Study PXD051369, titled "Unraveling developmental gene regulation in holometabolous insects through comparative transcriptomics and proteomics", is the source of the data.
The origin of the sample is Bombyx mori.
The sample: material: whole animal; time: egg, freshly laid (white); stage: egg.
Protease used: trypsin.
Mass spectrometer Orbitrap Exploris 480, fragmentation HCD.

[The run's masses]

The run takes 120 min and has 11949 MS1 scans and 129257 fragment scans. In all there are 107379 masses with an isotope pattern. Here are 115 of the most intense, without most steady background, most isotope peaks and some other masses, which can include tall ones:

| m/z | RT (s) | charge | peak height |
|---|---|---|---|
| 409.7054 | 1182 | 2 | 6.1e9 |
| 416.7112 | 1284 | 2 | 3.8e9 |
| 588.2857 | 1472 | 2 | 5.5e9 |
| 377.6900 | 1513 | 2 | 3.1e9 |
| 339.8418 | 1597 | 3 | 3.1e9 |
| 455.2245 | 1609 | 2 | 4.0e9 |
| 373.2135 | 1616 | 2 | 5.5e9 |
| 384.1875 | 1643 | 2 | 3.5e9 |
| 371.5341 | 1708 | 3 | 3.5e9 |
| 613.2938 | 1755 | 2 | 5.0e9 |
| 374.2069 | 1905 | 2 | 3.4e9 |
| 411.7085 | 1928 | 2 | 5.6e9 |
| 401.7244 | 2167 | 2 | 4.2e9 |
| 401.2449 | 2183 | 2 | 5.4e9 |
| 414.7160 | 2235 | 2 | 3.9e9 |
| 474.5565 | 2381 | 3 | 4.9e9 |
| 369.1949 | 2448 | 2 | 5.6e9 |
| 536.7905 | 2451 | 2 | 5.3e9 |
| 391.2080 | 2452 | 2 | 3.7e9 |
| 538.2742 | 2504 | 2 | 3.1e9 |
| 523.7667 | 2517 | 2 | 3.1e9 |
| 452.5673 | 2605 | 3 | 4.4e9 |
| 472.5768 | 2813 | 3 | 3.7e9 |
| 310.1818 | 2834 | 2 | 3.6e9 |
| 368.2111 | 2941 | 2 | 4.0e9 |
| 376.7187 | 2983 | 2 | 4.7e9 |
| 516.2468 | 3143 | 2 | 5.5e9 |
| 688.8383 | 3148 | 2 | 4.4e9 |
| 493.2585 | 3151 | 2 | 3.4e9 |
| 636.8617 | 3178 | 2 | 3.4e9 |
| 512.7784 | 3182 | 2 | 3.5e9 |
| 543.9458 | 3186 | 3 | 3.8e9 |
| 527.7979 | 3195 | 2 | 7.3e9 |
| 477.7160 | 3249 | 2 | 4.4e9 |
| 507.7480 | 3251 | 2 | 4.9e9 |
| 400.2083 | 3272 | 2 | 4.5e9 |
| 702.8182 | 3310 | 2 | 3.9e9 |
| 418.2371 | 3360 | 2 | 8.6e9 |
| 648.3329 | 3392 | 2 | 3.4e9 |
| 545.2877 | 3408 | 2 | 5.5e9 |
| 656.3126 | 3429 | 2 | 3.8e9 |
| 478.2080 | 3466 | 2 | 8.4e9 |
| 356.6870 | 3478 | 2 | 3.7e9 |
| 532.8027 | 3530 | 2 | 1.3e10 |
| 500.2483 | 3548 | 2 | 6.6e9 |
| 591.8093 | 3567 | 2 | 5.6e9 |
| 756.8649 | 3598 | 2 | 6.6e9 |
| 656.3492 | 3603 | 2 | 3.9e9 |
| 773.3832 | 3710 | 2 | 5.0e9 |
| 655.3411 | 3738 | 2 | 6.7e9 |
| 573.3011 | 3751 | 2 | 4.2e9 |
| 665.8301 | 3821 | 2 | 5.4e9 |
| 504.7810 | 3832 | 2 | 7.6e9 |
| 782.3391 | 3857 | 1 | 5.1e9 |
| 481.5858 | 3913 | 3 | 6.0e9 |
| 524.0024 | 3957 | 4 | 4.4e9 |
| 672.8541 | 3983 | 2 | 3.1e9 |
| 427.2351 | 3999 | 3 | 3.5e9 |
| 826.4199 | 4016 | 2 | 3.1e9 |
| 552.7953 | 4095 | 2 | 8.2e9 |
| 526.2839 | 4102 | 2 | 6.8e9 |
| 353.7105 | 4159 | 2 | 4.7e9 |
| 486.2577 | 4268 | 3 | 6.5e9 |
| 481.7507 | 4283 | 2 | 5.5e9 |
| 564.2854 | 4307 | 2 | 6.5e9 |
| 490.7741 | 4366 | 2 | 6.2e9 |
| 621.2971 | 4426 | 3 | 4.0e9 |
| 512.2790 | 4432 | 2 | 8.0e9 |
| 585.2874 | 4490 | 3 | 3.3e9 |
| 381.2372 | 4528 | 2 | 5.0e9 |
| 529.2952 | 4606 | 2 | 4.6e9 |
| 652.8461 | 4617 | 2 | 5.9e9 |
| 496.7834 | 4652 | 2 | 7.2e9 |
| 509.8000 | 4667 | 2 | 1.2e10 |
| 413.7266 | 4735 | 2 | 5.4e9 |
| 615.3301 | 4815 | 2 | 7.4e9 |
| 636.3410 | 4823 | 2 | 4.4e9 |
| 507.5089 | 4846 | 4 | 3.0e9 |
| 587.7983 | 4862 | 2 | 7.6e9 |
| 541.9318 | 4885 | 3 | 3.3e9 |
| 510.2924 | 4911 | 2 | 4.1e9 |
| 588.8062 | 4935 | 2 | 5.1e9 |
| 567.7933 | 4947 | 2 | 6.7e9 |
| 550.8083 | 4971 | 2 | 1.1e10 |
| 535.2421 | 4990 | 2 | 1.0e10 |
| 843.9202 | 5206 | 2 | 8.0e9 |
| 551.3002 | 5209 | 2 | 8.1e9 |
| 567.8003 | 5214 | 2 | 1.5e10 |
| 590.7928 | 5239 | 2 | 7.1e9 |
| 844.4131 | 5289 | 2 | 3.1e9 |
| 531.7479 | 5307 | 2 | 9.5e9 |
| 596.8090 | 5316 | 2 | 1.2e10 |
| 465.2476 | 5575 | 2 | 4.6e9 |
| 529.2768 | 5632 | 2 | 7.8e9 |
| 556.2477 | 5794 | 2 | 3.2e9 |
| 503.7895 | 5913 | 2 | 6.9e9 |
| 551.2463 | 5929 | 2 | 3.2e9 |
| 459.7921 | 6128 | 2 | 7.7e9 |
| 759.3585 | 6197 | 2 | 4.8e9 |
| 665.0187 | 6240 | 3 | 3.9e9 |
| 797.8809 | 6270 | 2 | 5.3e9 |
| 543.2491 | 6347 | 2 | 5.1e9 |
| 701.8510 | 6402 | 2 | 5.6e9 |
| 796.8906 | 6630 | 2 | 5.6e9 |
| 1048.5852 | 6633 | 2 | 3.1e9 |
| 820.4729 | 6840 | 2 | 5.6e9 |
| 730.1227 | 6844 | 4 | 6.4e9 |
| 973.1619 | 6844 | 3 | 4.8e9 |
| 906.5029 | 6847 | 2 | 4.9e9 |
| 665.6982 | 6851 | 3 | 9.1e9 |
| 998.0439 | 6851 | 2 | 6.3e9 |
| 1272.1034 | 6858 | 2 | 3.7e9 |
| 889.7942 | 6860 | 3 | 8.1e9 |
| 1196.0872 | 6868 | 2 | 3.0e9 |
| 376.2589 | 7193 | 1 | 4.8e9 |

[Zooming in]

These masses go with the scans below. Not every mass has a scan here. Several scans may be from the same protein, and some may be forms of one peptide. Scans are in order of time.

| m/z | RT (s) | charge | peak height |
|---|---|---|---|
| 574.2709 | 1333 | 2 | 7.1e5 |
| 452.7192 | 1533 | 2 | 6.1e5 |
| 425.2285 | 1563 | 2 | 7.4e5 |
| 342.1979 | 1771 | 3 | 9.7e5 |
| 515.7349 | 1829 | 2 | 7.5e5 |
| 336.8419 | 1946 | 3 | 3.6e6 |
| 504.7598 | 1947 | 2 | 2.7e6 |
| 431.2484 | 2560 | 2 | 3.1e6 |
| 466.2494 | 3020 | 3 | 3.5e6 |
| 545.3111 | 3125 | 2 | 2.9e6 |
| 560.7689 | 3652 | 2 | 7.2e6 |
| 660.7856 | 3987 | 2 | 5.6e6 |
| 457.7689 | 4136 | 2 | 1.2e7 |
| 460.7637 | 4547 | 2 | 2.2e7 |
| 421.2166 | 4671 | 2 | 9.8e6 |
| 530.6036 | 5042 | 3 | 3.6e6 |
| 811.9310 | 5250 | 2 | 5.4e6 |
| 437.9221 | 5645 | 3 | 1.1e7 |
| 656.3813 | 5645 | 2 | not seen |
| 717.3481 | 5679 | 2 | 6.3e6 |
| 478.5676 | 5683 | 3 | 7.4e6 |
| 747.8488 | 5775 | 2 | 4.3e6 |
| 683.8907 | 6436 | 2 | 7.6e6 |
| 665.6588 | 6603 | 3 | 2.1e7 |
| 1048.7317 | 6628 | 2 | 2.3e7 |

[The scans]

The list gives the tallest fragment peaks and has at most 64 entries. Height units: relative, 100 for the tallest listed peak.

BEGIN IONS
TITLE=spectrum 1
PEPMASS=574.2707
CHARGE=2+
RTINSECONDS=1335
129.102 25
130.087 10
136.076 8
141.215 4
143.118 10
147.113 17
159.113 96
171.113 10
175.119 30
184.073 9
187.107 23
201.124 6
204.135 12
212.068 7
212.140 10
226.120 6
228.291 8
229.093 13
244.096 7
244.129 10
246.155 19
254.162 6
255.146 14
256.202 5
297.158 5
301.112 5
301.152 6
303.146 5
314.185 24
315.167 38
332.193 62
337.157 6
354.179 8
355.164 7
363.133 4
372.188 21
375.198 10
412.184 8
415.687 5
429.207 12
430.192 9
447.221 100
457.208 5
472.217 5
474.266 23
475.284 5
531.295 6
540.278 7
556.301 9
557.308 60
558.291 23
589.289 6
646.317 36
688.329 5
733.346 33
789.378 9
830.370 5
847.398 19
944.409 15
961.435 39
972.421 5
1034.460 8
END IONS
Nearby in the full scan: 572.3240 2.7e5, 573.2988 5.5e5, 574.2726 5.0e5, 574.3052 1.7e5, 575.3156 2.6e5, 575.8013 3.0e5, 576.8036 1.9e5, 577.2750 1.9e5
First choice: SVNNSGDVEAR - confident, 99%
From: Probable hydroxyacid-oxoacid transhydrogenase, mitochondrial (A0A8R2LV67)
Explained peaks:
159.113  a2
961.435  y9
646.317  y6
733.346  y7
175.119  y1
187.107  b2
474.266  y4
847.398  y8
246.155  y2
944.409  y9-NH3
375.198  y3
301.152  b3
589.289  y5
415.687  y8-NH3²⁺
830.370  y8-NH3
472.217  y9-H2O²⁺

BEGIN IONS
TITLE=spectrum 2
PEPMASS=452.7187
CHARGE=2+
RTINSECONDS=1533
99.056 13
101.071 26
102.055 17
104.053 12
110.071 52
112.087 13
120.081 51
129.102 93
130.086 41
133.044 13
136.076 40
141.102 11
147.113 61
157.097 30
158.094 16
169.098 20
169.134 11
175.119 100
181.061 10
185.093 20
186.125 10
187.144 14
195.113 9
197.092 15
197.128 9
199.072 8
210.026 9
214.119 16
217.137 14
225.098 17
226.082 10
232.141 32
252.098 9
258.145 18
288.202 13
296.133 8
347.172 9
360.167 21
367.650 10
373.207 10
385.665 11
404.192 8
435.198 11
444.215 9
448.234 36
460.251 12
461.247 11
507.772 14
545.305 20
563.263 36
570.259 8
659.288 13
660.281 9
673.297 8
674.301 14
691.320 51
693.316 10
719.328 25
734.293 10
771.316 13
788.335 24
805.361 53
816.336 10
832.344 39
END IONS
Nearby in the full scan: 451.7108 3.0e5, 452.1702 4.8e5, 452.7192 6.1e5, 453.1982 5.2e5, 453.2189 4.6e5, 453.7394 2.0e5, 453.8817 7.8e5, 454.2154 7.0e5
First choice: VNQDC(cam)IR - confident, 98%
From: Dynein heavy chain, cytoplasmic (A0A8R2M4E9)
Explained peaks:
175.119  y1
805.361  y6
691.320  y5
563.263  y4
448.234  y3
101.071  Imm-Q
788.335  y6-NH3
158.094  y1-NH3
214.119  b2
197.092  b2-NH3
674.301  y5-NH3
133.044  Imm-C(cam)
112.087  Imm-R-NH3
288.202  y2
186.125  a2

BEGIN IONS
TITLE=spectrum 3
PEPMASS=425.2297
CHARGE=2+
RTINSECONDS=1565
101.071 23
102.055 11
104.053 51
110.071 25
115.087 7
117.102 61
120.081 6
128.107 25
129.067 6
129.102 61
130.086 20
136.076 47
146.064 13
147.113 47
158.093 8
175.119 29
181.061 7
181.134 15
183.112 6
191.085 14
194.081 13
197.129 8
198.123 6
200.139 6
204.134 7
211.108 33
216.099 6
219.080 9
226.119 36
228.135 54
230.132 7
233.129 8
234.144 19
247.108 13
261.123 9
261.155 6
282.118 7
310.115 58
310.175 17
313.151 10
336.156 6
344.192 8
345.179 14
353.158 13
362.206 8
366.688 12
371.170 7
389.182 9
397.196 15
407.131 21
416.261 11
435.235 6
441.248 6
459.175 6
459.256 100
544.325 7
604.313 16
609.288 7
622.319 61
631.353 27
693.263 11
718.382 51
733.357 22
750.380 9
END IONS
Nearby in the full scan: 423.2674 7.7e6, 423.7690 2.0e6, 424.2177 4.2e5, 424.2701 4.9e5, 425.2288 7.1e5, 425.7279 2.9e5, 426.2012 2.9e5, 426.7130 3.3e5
First choice: VQYPQSK - fairly confident, 90%
From: Dynein heavy chain, cytoplasmic (A0A8R2M4E9)
Explained peaks:
459.256  y4
129.102  y1-H2O
622.319  y5
228.135  b2
147.113  y1
136.076  Imm-Y
211.108  b2-NH3
101.071  Imm-Q
733.357  y6-NH3
130.086  y1-NH3
234.144  y2
604.313  y5-H2O
345.179  y3-NH3
366.688  y6-H2O²⁺
313.151  int. PQS
750.380  y6
389.182  int. QYP
344.192  y3-H2O
362.206  y3
230.132  y4²⁺
200.139  a2
441.248  y4-H2O

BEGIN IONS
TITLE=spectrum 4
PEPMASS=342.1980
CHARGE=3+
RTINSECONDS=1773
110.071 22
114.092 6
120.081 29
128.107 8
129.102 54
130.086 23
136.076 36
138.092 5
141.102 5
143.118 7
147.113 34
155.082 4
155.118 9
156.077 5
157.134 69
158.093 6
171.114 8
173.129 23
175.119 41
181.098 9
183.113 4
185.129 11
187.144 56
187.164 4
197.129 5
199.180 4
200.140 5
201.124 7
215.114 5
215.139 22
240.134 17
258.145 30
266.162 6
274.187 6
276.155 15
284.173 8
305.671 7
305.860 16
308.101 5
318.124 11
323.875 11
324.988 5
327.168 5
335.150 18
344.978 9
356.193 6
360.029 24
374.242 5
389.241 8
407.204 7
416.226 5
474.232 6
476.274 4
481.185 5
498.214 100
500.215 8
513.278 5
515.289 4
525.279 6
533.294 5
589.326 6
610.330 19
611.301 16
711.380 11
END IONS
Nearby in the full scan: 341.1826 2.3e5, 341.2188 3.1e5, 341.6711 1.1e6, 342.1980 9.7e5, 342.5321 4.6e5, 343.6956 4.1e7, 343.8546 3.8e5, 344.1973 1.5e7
First choice: VTITPTQHK - confident, 99%
From: ABC transporter domain-containing protein (101738887, A0A8R2G8Q2)
Explained peaks:
129.102  y1-H2O
147.113  y1
173.129  a2
130.086  y1-NH3
110.071  Imm-H
610.330  y5
711.380  y6
284.173  y2
201.124  b2
305.671  y5²⁺
356.193  y6²⁺
266.162  y2-H2O
513.278  y4
183.113  b2-H2O

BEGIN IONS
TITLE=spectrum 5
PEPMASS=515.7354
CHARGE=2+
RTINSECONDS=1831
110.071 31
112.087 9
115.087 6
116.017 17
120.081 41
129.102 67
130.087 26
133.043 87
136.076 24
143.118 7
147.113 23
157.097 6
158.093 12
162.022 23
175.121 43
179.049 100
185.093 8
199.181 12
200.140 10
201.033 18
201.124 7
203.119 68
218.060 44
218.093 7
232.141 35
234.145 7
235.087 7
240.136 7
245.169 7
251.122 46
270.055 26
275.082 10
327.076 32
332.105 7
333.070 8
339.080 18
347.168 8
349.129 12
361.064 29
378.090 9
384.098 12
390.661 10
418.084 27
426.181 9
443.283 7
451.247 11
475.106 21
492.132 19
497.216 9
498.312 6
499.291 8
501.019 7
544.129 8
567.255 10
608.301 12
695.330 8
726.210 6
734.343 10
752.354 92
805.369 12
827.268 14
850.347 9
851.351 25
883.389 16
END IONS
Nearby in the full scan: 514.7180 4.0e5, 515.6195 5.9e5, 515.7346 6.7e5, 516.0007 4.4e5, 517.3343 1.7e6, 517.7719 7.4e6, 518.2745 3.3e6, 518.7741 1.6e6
First choice: FMGSGTSTSR - confident, 99%
From: Glutathione synthetase (A0A8R2AI83)
Explained peaks:
752.354  y8
251.122  a2
175.121  y1
120.081  Imm-F
883.389  y9
608.301  y6
158.093  y1-NH3
734.343  y8-H2O
112.087  Imm-R-NH3
695.330  y7

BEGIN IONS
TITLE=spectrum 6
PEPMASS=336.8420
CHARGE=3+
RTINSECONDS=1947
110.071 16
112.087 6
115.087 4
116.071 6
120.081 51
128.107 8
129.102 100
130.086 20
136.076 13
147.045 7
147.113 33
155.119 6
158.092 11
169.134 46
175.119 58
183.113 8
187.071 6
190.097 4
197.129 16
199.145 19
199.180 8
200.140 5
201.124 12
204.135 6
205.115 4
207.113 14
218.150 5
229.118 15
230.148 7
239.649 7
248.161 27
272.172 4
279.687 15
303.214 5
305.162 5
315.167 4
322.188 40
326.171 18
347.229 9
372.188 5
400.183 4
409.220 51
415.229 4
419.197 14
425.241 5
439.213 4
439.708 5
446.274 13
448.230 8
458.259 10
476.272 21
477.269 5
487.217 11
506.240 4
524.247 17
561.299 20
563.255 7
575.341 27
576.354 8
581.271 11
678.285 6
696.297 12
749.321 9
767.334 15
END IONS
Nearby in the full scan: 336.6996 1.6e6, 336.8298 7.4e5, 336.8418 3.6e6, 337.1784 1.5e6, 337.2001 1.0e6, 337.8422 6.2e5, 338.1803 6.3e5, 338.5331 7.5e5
First choice: LKADGDSFR - confident, 99%
From: Dynein heavy chain, cytoplasmic (A0A8R2M4E9)
Explained peaks:
175.119  y1
409.220  y3
120.081  Imm-F
322.188  y2
524.247  y4
767.334  y7
696.297  y6
581.271  y5
158.092  y1-NH3
749.321  y7-H2O
563.255  y5-H2O
112.087  Imm-R-NH3
678.285  y6-H2O
439.708  y8-NH3²⁺
372.188  int. KADG
305.162  y2-NH3
205.115  y3²⁺
439.213  y8-H2O²⁺
315.167  int. KAD
506.240  y4-H2O

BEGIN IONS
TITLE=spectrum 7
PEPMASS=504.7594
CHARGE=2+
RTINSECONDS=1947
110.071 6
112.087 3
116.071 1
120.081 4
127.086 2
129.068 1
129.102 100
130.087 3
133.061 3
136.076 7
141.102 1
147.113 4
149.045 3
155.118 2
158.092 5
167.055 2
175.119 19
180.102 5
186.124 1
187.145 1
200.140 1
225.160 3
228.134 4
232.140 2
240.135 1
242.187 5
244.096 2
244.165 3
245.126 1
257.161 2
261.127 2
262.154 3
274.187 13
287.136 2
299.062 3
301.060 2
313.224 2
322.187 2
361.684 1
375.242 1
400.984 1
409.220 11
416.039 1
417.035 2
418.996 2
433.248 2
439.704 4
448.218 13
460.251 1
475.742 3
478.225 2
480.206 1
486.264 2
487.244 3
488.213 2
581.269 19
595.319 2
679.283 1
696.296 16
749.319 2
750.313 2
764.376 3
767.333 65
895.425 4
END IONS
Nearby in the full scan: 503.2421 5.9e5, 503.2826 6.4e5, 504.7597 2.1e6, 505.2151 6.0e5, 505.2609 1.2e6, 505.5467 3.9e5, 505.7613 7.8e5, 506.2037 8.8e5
The same neutral mass as scan 6, in a different charge state and at about the same time. The peaks in common include scan 6's y1, y2, y3, y5, y6 and y7.
First choice: LKADGDSFR - confident, 99%
From: Dynein heavy chain, cytoplasmic (A0A8R2M4E9)
Explained peaks:
767.333  y7
581.269  y5
175.119  y1
696.296  y6
448.218  y8²⁺
409.220  y3
242.187  b2
158.092  y1-NH3
120.081  Imm-F
895.425  y8
439.704  y8-NH3²⁺
112.087  Imm-R-NH3
225.160  b2-NH3
322.187  y2
313.224  b3
750.313  y7-NH3
749.319  y7-H2O
200.140  int. KA

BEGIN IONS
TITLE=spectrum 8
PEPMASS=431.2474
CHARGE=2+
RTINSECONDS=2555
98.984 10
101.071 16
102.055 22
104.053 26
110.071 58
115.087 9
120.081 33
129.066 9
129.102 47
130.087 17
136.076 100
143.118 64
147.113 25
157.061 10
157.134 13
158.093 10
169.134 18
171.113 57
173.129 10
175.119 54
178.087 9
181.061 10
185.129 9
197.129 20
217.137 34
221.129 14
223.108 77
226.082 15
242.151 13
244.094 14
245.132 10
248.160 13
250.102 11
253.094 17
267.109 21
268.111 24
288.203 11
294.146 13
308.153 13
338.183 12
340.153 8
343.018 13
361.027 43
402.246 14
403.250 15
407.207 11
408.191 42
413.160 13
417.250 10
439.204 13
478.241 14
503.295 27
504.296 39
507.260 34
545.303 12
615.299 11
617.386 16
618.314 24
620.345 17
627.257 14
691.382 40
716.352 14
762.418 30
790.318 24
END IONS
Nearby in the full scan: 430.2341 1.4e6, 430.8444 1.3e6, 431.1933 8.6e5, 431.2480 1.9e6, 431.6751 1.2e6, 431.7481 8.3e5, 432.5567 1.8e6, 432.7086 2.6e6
First choice: VAALVC(cam)TK - confident, 99%
From: Dynein heavy chain, cytoplasmic (A0A8R2M4E9)
Explained peaks:
143.118  a2
171.113  b2
129.102  y1-H2O
408.191  y3
691.382  y6
507.260  y4
762.418  y7
147.113  y1
620.345  y5
130.087  y1-NH3
242.151  b3
248.160  y2

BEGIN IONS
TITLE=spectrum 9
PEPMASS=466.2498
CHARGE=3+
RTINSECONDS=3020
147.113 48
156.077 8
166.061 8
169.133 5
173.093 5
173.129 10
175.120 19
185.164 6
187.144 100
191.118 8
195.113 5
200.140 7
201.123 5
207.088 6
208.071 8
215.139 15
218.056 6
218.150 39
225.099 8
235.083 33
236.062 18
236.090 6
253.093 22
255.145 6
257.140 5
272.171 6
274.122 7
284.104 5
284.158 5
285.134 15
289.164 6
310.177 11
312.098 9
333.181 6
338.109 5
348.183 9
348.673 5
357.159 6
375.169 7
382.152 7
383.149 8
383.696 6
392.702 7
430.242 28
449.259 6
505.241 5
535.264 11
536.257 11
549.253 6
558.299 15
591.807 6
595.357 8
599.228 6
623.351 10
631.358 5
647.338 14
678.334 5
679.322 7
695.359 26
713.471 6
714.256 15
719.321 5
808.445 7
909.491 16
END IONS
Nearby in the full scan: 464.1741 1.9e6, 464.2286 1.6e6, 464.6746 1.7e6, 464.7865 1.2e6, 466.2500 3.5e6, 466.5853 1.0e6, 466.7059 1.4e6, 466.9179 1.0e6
First choice: TIIC(cam)TIHQPSAR - confident, 99%
From: ABC transporter domain-containing protein (101738887, A0A8R2G8Q2)
Explained peaks:
187.144  a2
430.242  y4
695.359  y6
175.120  y1
909.491  y8
215.139  b2
558.299  y5
535.264  y9²⁺
348.183  y6²⁺
375.169  int. IC(cam)T
808.445  y7
591.807  y10²⁺
357.159  int. IC(cam)T-H2O
678.334  y6-NH3

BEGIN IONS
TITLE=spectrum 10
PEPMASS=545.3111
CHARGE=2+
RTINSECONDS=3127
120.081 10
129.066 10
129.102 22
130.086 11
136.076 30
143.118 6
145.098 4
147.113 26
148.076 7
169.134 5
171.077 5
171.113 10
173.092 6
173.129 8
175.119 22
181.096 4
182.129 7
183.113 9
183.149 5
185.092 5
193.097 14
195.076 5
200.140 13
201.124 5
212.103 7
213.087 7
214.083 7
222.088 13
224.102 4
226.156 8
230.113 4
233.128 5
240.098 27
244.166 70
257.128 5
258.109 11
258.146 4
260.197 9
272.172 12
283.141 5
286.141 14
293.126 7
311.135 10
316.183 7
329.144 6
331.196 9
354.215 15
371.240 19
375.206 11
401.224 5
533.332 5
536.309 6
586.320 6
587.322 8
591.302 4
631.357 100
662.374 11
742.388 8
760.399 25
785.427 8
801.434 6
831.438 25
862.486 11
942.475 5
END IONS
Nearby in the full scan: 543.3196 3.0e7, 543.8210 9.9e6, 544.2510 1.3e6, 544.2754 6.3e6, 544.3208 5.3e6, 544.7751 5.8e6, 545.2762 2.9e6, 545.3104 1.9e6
First choice: QVTVETTALK - fairly confident, 90%
From: DNA polymerase delta subunit 3 (101742226, A0A8R1WMR2)
Explained peaks:
147.113  y1
129.102  y1-H2O
200.140  a2
662.374  y6
130.086  y1-NH3
862.486  y8
260.197  y2
536.309  p-H2O²⁺
533.332  y5

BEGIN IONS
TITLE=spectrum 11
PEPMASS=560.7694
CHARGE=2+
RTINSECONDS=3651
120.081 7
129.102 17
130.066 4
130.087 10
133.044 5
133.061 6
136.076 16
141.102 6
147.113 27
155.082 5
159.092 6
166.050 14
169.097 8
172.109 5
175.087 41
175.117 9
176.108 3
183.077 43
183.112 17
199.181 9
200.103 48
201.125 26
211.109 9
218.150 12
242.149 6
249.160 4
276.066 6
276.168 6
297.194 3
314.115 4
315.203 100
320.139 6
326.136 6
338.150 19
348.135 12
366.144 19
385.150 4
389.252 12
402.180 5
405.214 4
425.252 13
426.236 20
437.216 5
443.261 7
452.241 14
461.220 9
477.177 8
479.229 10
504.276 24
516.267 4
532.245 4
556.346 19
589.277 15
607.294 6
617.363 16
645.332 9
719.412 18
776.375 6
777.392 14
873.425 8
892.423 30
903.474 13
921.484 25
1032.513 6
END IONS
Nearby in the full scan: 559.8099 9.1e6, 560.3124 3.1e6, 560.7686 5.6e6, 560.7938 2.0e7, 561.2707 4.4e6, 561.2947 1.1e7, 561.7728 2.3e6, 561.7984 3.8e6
First choice: EVDC(cam)LDITR - confident, 99%
From: Dynein heavy chain, cytoplasmic (A0A8R2M4E9)
Explained peaks:
892.423  y7
201.125  a2
504.276  y4
617.363  y5
777.392  y6
389.252  y3
175.117  y1
211.109  b2-H2O
276.168  y2
326.136  b3-H2O
133.044  Imm-C(cam)

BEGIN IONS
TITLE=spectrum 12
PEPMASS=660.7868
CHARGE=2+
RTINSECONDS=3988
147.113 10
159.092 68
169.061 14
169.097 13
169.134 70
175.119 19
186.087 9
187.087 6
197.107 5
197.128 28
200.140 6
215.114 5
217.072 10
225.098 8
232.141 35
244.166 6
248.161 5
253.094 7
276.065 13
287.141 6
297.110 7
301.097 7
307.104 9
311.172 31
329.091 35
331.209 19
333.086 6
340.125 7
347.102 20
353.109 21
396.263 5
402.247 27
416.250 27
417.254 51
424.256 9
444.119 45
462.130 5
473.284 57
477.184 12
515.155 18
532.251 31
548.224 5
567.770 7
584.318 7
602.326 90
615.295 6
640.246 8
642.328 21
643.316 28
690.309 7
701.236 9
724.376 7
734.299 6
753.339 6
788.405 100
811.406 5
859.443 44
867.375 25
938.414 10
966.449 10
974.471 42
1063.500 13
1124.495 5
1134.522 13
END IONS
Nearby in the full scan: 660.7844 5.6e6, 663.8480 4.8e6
First choice: EGC(cam)DAWEAAVGR - confident, 99%
From: Dynein heavy chain, cytoplasmic (A0A8R2M4E9)
Explained peaks:
788.405  y7
602.326  y6
159.092  Imm-W
473.284  y5
444.119  b4-H2O
859.443  y8
974.471  y9
232.141  y2
329.091  b3-H2O
402.247  y4
347.102  b3
175.119  y1
331.209  y3
515.155  b5-H2O
169.061  b2-H2O
276.065  int. C(cam)D
701.236  b6-H2O
584.318  y6-H2O
333.086  int. GC(cam)D
215.114  y2-NH3
462.130  b4

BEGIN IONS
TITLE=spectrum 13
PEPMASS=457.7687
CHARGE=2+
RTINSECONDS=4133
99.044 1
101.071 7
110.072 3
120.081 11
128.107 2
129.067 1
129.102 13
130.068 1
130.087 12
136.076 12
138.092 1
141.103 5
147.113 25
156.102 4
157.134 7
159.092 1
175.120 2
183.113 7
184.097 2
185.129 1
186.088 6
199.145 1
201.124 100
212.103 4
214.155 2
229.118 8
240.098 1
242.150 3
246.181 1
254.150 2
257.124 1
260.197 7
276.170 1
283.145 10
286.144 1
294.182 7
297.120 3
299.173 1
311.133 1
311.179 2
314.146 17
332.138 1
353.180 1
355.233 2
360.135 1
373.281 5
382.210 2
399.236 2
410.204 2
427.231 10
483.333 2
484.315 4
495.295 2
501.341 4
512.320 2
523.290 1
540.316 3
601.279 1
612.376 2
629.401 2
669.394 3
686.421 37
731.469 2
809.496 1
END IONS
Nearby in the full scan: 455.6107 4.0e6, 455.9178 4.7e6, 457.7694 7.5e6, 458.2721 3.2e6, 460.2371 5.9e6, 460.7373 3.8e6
First choice: DLGQQLLK - confident, 99%
From: Dynein heavy chain, cytoplasmic (A0A8R2M4E9)
Explained peaks:
201.124  a2
686.421  y6
147.113  y1
314.146  int. GQQ
129.102  y1-H2O
130.087  y1-NH3
427.231  int. LGQQ
229.118  b2
260.197  y2
101.071  Imm-Q
186.088  int. GQ
373.281  y3
501.341  y4
484.315  y4-NH3
669.394  y6-NH3
242.150  int. QL
612.376  y5-NH3
629.401  y5
483.333  y4-H2O
355.233  int. QLL
214.155  int. QL-CO
257.124  int. QQ
299.173  int. LGQ

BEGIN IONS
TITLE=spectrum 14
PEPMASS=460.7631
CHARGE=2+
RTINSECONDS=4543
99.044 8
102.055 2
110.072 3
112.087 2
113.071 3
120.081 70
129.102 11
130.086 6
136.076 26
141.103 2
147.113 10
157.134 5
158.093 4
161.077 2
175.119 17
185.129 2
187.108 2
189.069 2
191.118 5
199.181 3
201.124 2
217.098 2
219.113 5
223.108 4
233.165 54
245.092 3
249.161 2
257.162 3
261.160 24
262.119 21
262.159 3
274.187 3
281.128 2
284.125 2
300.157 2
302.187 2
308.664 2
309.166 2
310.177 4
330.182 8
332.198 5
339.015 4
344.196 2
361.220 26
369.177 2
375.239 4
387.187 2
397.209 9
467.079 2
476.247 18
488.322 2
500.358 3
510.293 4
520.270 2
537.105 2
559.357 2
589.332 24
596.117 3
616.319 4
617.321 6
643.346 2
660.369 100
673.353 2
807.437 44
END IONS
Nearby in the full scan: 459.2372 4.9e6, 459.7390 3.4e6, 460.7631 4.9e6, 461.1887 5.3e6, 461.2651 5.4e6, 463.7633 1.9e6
First choice: IFAIDSVR - confident, 99%
From: Dynein heavy chain, cytoplasmic (A0A8R2M4E9)
Explained peaks:
660.369  y6
120.081  Imm-F
233.165  a2
807.437  y7
361.220  y3
589.332  y5
261.160  b2
476.247  y4
175.119  y1
332.198  b3
157.134  int. AI-CO
219.113  int. FA
191.118  int. FA-CO
158.093  y1-NH3
274.187  y2
257.162  y2-NH3
185.129  int. AI
187.108  int. SV
643.346  y6-NH3
387.187  int. AIDS
344.196  y3-NH3
112.087  Imm-R-NH3
300.157  int. AID

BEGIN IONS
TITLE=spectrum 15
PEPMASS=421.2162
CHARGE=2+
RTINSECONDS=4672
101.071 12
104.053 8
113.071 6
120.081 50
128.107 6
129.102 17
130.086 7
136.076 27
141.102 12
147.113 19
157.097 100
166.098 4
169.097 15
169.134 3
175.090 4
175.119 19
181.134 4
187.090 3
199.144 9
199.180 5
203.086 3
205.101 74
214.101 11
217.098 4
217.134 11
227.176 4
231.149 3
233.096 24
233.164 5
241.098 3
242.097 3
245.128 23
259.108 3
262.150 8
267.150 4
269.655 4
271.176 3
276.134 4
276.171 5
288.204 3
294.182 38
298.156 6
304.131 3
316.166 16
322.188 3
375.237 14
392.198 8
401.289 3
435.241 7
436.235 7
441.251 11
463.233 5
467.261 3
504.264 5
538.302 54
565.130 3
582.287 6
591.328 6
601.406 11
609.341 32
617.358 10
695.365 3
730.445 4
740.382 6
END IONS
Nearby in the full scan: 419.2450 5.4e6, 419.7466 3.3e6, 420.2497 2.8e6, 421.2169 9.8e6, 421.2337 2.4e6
First choice: TMAPFFK - confident, 99%
From: Dynein heavy chain, cytoplasmic (A0A8R2M4E9)
Explained peaks:
205.101  a2
538.302  y4
120.081  Imm-F
294.182  y2
609.341  y5
233.096  b2
245.128  int. PF
147.113  y1
129.102  y1-H2O
316.166  int. APF
169.097  int. AP
141.102  int. AP-CO
217.134  int. PF-CO
441.251  y3
104.053  Imm-M
392.198  int. PFF
130.086  y1-NH3
740.382  y6
276.171  y2-H2O
463.233  int. APFF
175.090  int. MA-CO
269.655  y4²⁺
203.086  int. MA
304.131  b3

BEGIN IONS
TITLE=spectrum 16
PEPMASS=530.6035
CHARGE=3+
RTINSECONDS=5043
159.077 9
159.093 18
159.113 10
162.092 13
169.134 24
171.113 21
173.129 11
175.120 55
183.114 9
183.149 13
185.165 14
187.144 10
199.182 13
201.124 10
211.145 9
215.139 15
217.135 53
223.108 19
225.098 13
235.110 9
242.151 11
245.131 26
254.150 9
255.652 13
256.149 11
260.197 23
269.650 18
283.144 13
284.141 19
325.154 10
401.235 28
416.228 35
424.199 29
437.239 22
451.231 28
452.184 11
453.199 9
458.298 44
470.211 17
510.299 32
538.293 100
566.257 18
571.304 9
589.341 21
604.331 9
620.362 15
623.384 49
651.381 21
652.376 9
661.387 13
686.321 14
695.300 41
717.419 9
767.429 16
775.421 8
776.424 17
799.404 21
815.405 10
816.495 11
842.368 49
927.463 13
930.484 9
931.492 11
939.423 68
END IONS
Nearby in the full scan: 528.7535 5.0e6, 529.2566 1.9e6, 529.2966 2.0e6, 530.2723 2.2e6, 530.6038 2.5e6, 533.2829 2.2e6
First choice: RLMHIPFEDFER - confident, 99%
From: Dynein heavy chain, cytoplasmic (A0A8R2M4E9)
Explained peaks:
538.293  b4
939.423  y7
175.120  y1
623.384  a5
842.368  y6
695.300  y5
510.299  a4
451.231  y3
401.235  b3
651.381  b5
269.650  b4²⁺
566.257  y4
470.211  y7²⁺

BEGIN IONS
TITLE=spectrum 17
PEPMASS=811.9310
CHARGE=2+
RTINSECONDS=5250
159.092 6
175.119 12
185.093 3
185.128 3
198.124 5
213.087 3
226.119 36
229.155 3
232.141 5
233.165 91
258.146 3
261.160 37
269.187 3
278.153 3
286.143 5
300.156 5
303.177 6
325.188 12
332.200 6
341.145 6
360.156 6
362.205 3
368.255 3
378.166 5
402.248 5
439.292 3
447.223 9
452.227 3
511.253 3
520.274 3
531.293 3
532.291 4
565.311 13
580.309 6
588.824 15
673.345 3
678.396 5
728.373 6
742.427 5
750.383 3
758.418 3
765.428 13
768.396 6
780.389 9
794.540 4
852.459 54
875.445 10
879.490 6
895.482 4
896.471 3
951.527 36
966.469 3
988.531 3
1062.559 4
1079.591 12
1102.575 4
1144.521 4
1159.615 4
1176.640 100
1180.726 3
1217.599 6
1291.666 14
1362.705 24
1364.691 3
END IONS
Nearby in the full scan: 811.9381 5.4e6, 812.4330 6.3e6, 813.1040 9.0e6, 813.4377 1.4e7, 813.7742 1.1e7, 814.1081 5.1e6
First choice: FIADPQVSSLYVQR - confident, 99%
From: Dynein heavy chain, cytoplasmic (A0A8R2M4E9)
Explained peaks:
1176.640  y10
233.165  a2
852.459  y7
261.160  b2
951.527  y8
226.119  int. PQ
1362.705  y12
588.824  y10²⁺
1291.666  y11
565.311  y4
765.428  y6
1079.591  y9
325.188  int. PQV
175.119  y1
447.223  b4
341.145  int. DPQ
303.177  y2
580.309  y10-NH3²⁺
332.200  b3
402.248  y3
198.124  int. PQ-CO
678.396  y5
300.156  int. IAD
1062.559  y9-NH3
1159.615  y10-NH3
673.345  y12-NH3²⁺
531.293  y9-H2O²⁺
185.128  int. IA
213.087  int. DP
185.093  int. DP-CO
Probable second peptide in the scan: YDKDNLFYIYNR, charge 2, m/z 812.39; its peaks: y3 452.227, y5 728.373, y6 875.445, y7 988.531, y8 1102.575, y9 1217.599

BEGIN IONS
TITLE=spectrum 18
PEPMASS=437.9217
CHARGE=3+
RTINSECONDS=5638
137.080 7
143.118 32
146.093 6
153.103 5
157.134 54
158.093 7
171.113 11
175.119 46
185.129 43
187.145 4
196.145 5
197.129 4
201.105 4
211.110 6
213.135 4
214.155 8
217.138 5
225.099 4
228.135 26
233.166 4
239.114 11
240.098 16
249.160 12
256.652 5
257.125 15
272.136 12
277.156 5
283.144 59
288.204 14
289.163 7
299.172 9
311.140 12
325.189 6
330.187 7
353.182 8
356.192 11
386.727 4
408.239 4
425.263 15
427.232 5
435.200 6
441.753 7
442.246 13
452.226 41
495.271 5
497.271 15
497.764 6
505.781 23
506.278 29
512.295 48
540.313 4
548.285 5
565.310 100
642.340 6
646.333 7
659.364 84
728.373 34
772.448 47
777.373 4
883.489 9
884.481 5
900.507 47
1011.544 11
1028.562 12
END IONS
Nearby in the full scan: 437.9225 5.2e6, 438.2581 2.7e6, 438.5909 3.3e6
First choice: LAVQQIFSHLR - confident, 99%
From: Dynein heavy chain, cytoplasmic (A0A8R2M4E9)
Explained peaks:
659.364  y5
157.134  a2
512.295  y4
772.448  y6
900.507  y7
175.119  y1
185.129  b2
143.118  int. AV-CO
506.278  y8-NH3²⁺
228.135  int. VQ
505.781  y8-H2O²⁺
425.263  y3
257.125  int. QQ
288.204  y2
442.246  y7-NH3²⁺
1028.562  y8
1011.544  y8-NH3
171.113  int. AV
356.192  int. VQQ
883.489  y7-NH3
299.172  int. AVQ
158.093  y1-NH3
441.753  y7-H2O²⁺
330.187  y5²⁺
642.340  y5-NH3
256.652  y4²⁺
495.271  y4-NH3
427.232  int. AVQQ
213.135  y3²⁺
540.313  b5
386.727  y6²⁺
408.239  y3-NH3
225.099  int. SH

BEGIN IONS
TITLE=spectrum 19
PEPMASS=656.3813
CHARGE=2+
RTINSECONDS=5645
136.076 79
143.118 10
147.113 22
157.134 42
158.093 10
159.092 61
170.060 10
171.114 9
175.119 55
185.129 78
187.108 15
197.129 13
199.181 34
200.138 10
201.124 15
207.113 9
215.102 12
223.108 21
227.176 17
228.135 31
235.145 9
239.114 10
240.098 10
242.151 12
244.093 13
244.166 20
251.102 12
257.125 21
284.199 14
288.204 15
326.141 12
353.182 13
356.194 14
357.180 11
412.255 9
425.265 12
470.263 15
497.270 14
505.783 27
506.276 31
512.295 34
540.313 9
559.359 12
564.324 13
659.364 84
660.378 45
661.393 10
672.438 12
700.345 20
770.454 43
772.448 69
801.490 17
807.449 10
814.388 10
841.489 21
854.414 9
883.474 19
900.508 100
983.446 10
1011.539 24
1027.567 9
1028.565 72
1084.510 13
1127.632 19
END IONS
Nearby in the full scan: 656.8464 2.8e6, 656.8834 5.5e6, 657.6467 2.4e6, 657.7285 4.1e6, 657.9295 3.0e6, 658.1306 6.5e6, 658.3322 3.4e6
The same neutral mass as scan 18, in a different charge state and at about the same time. Shared peaks include scan 18's y1, y2, y3, y4, y5, y6, y7 and y8.
First choice: LAVQQIFSHLR - confident, 99%
From: Dynein heavy chain, cytoplasmic (A0A8R2M4E9)
Explained peaks:
900.508  y7
659.364  y5
185.129  b2
1028.565  y8
772.448  y6
175.119  y1
157.134  a2
512.295  y4
506.276  y8-NH3²⁺
228.135  int. VQ
505.783  y8-H2O²⁺
1011.539  y8-NH3
257.125  int. QQ
1127.632  y9
883.474  y7-NH3
288.204  y2
284.199  b3
356.194  int. VQQ
564.324  y9²⁺
425.265  y3
242.151  int. QI
200.138  int. VQ-CO
143.118  int. AV-CO
158.093  y1-NH3
171.114  int. AV
412.255  b4
540.313  b5

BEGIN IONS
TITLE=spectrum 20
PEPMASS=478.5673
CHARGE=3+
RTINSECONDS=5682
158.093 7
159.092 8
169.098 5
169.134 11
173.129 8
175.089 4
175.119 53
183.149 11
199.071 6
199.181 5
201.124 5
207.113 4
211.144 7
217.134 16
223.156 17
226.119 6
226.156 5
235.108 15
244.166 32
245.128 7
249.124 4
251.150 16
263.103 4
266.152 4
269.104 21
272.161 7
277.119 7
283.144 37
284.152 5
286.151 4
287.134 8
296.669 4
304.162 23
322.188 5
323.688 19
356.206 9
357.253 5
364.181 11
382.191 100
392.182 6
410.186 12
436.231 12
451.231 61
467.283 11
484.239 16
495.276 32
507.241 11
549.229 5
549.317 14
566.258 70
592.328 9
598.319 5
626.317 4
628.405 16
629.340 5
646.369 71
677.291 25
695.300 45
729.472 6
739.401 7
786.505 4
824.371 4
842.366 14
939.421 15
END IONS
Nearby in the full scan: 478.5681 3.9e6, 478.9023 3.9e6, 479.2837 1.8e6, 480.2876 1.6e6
Against scan 16, the neutral mass is about 156.11 Da lighter. The peaks in common include that scan's y1, y3, y4, y5, y6 and y7. Moved by the same mass: scan 16's b4 to 382.191 (b3 here), b5 to 495.276 (b4 here).
First choice: LMHIPFEDFER - confident, 99%
From: Dynein heavy chain, cytoplasmic (A0A8R2M4E9)
Explained peaks:
382.191  b3
566.258  y4
451.231  y3
175.119  y1
695.300  y5
495.276  b4
677.291  y5-H2O
304.162  y2
223.156  int. HI-CO
251.150  int. HI
217.134  a2
939.421  y7
235.108  int. DF-CO
842.366  y6
364.181  b3-H2O
183.149  int. IP-CO
467.283  a4
592.328  b5
287.134  y2-NH3
158.093  y1-NH3
245.128  int. PF
211.144  int. IP
277.119  int. FE
739.401  b6
226.119  y3²⁺
549.229  y4-NH3
286.151  y2-H2O
249.124  int. FE-CO
263.103  int. DF
296.669  b5²⁺

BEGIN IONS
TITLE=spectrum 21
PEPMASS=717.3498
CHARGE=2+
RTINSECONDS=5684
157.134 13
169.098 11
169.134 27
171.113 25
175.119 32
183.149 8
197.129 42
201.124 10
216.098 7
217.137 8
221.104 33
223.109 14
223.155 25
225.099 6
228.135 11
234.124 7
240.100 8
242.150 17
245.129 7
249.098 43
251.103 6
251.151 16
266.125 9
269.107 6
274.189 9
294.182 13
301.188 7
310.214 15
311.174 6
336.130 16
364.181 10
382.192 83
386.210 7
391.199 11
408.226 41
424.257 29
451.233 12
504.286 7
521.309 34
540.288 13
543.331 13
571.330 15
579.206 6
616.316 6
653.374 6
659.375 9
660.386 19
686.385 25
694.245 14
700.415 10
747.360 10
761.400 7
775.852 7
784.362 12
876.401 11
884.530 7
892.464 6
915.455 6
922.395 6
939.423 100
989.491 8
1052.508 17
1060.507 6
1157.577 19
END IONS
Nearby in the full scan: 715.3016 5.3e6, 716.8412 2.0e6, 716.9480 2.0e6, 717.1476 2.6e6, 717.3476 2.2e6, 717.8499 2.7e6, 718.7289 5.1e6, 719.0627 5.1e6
Same neutral mass as scan 20, at another charge and at about the same time. The peaks in common include scan 20's b3, y1, y3 and y7.
First choice: LMHIPFEDFER - confident, 99%
From: Dynein heavy chain, cytoplasmic (A0A8R2M4E9)
Explained peaks:
939.423  y7
382.192  b3
175.119  y1
1052.508  y8
451.233  y3
364.181  b3-H2O
217.137  a2
245.129  b2
922.395  y7-NH3

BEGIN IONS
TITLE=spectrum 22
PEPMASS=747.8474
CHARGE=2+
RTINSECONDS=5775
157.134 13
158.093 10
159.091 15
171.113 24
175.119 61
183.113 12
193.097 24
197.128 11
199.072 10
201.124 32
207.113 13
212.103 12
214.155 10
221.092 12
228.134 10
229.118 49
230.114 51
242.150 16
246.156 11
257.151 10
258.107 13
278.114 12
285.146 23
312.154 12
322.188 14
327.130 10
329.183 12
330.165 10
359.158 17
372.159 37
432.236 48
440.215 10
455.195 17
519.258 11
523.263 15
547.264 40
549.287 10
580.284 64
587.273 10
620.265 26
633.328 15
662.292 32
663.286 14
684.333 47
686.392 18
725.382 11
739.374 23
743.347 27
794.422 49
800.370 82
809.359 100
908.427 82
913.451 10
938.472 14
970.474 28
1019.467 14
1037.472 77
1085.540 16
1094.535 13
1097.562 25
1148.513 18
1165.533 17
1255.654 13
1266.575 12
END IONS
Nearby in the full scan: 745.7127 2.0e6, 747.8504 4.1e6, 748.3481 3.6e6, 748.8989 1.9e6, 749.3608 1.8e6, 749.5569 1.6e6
First choice: LDTQEVFDDWAR - confident, 99%
From: Dynein heavy chain, cytoplasmic (A0A8R2M4E9)
Explained peaks:
809.359  y6
908.427  y7
1037.472  y8
175.119  y1
230.114  int. TQ
229.118  b2
432.236  y3
547.264  y4
201.124  a2
662.292  y5
1148.513  y9-NH3
359.158  int. TQE
1165.533  y9
159.091  Imm-W
1019.467  y8-H2O
258.107  int. QE
1266.575  y10
312.154  b3-H2O
212.103  int. TQ-H2O
246.156  y2
440.215  b4-H2O
158.093  y1-NH3
330.165  b3
587.273  b5

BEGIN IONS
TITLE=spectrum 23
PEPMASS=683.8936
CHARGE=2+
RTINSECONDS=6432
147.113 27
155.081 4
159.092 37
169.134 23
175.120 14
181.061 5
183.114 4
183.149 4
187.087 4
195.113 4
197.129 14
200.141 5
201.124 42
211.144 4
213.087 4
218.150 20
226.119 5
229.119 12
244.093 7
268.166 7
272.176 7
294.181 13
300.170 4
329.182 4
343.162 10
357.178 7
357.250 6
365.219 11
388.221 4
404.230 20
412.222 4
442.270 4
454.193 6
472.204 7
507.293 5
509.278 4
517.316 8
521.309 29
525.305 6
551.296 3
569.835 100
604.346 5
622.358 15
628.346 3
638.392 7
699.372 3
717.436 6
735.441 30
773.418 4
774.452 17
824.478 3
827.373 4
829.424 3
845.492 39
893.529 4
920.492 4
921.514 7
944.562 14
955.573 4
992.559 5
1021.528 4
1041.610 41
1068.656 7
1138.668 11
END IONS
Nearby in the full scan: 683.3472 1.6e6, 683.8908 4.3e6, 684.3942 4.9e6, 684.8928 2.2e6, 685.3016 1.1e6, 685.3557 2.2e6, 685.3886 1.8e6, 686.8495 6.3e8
First choice: DLPPVAGSIIWAK - confident, 98%
From: Dynein heavy chain, cytoplasmic (A0A8R2M4E9)
Explained peaks:
569.835  y11²⁺
201.124  a2
1041.610  y10
845.492  y8
159.092  Imm-W
521.309  y10²⁺
147.113  y1
169.134  int. PV-CO
218.150  y2
404.230  y3
774.452  y7
197.129  int. PV
944.562  y9
294.181  int. PPV
229.119  b2
1138.668  y11
365.219  int. PPVA
517.316  y4
272.176  int. IW-CO
268.166  int. PVA
525.305  int. PVAGSI
717.436  y6
200.141  y2-H2O
300.170  int. IW
183.149  int. LP-CO
195.113  int. PP
329.182  int. AGSI
412.222  int. PVAGS
211.144  int. LP

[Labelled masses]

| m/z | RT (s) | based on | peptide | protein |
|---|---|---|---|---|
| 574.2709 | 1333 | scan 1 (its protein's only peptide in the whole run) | SVNNSGDVEAR | Probable hydroxyacid-oxoacid transhydrogenase, mitochondrial (A0A8R2LV67) (rests on one peptide) |
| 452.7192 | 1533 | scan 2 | VNQDC(cam)IR | Dynein heavy chain, cytoplasmic (A0A8R2M4E9) |
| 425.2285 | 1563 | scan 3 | VQYPQSK | Dynein heavy chain, cytoplasmic (A0A8R2M4E9) |
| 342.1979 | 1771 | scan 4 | VTITPTQHK | ABC transporter domain-containing protein (A0A8R2G8Q2) |
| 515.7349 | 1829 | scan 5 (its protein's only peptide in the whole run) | FMGSGTSTSR | Glutathione synthetase (A0A8R2AI83) (rests on one peptide) |
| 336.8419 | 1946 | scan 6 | LKADGDSFR | Dynein heavy chain, cytoplasmic (A0A8R2M4E9) |
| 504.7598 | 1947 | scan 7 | LKADGDSFR | Dynein heavy chain, cytoplasmic (A0A8R2M4E9) |
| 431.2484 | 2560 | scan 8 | VAALVC(cam)TK | Dynein heavy chain, cytoplasmic (A0A8R2M4E9) |
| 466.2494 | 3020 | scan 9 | TIIC(cam)TIHQPSAR | ABC transporter domain-containing protein (A0A8R2G8Q2) |
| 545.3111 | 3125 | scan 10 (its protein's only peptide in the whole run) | QVTVETTALK | DNA polymerase delta subunit 3 (A0A8R1WMR2) (rests on one peptide) |
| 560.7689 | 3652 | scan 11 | EVDC(cam)LDITR | Dynein heavy chain, cytoplasmic (A0A8R2M4E9) |
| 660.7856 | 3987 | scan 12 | EGC(cam)DAWEAAVGR | Dynein heavy chain, cytoplasmic (A0A8R2M4E9) |
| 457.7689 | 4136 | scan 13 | DLGQQLLK | Dynein heavy chain, cytoplasmic (A0A8R2M4E9) |
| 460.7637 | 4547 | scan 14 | IFAIDSVR | Dynein heavy chain, cytoplasmic (A0A8R2M4E9) |
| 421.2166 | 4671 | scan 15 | TMAPFFK | Dynein heavy chain, cytoplasmic (A0A8R2M4E9) |
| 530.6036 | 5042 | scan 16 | RLMHIPFEDFER | Dynein heavy chain, cytoplasmic (A0A8R2M4E9) |
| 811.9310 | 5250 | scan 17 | FIADPQVSSLYVQR | Dynein heavy chain, cytoplasmic (A0A8R2M4E9) |
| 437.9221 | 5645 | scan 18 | LAVQQIFSHLR | Dynein heavy chain, cytoplasmic (A0A8R2M4E9) |
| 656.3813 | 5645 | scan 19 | LAVQQIFSHLR | Dynein heavy chain, cytoplasmic (A0A8R2M4E9) |
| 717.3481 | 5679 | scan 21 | LMHIPFEDFER | Dynein heavy chain, cytoplasmic (A0A8R2M4E9) |
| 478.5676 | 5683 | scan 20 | LMHIPFEDFER | Dynein heavy chain, cytoplasmic (A0A8R2M4E9) |
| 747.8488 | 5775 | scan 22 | LDTQEVFDDWAR | Dynein heavy chain, cytoplasmic (A0A8R2M4E9) |
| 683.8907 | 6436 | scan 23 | DLPPVAGSIIWAK | Dynein heavy chain, cytoplasmic (A0A8R2M4E9) |
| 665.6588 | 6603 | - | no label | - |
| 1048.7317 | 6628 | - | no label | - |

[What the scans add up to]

- Scans 2, 3, 6, 7, 8, 11, 12, 13, 14, 15, 16, 17, 18, 19, 20, 21, 22 and 23: 15 peptides of Dynein heavy chain, cytoplasmic (A0A8R2M4E9). These scans cover residues 55-61, 63-76, 112-119, 155-161, 354-364, 386-393, 399-410, 527-547, 620-626, 635-647, 677-685, 688-699 and 712-719 of its 4673 residues.
- Scans 4 and 9: 2 peptides of ABC transporter domain-containing protein (101738887, A0A8R2G8Q2). These scans cover residues 29-37 and 240-251 of its 701 residues.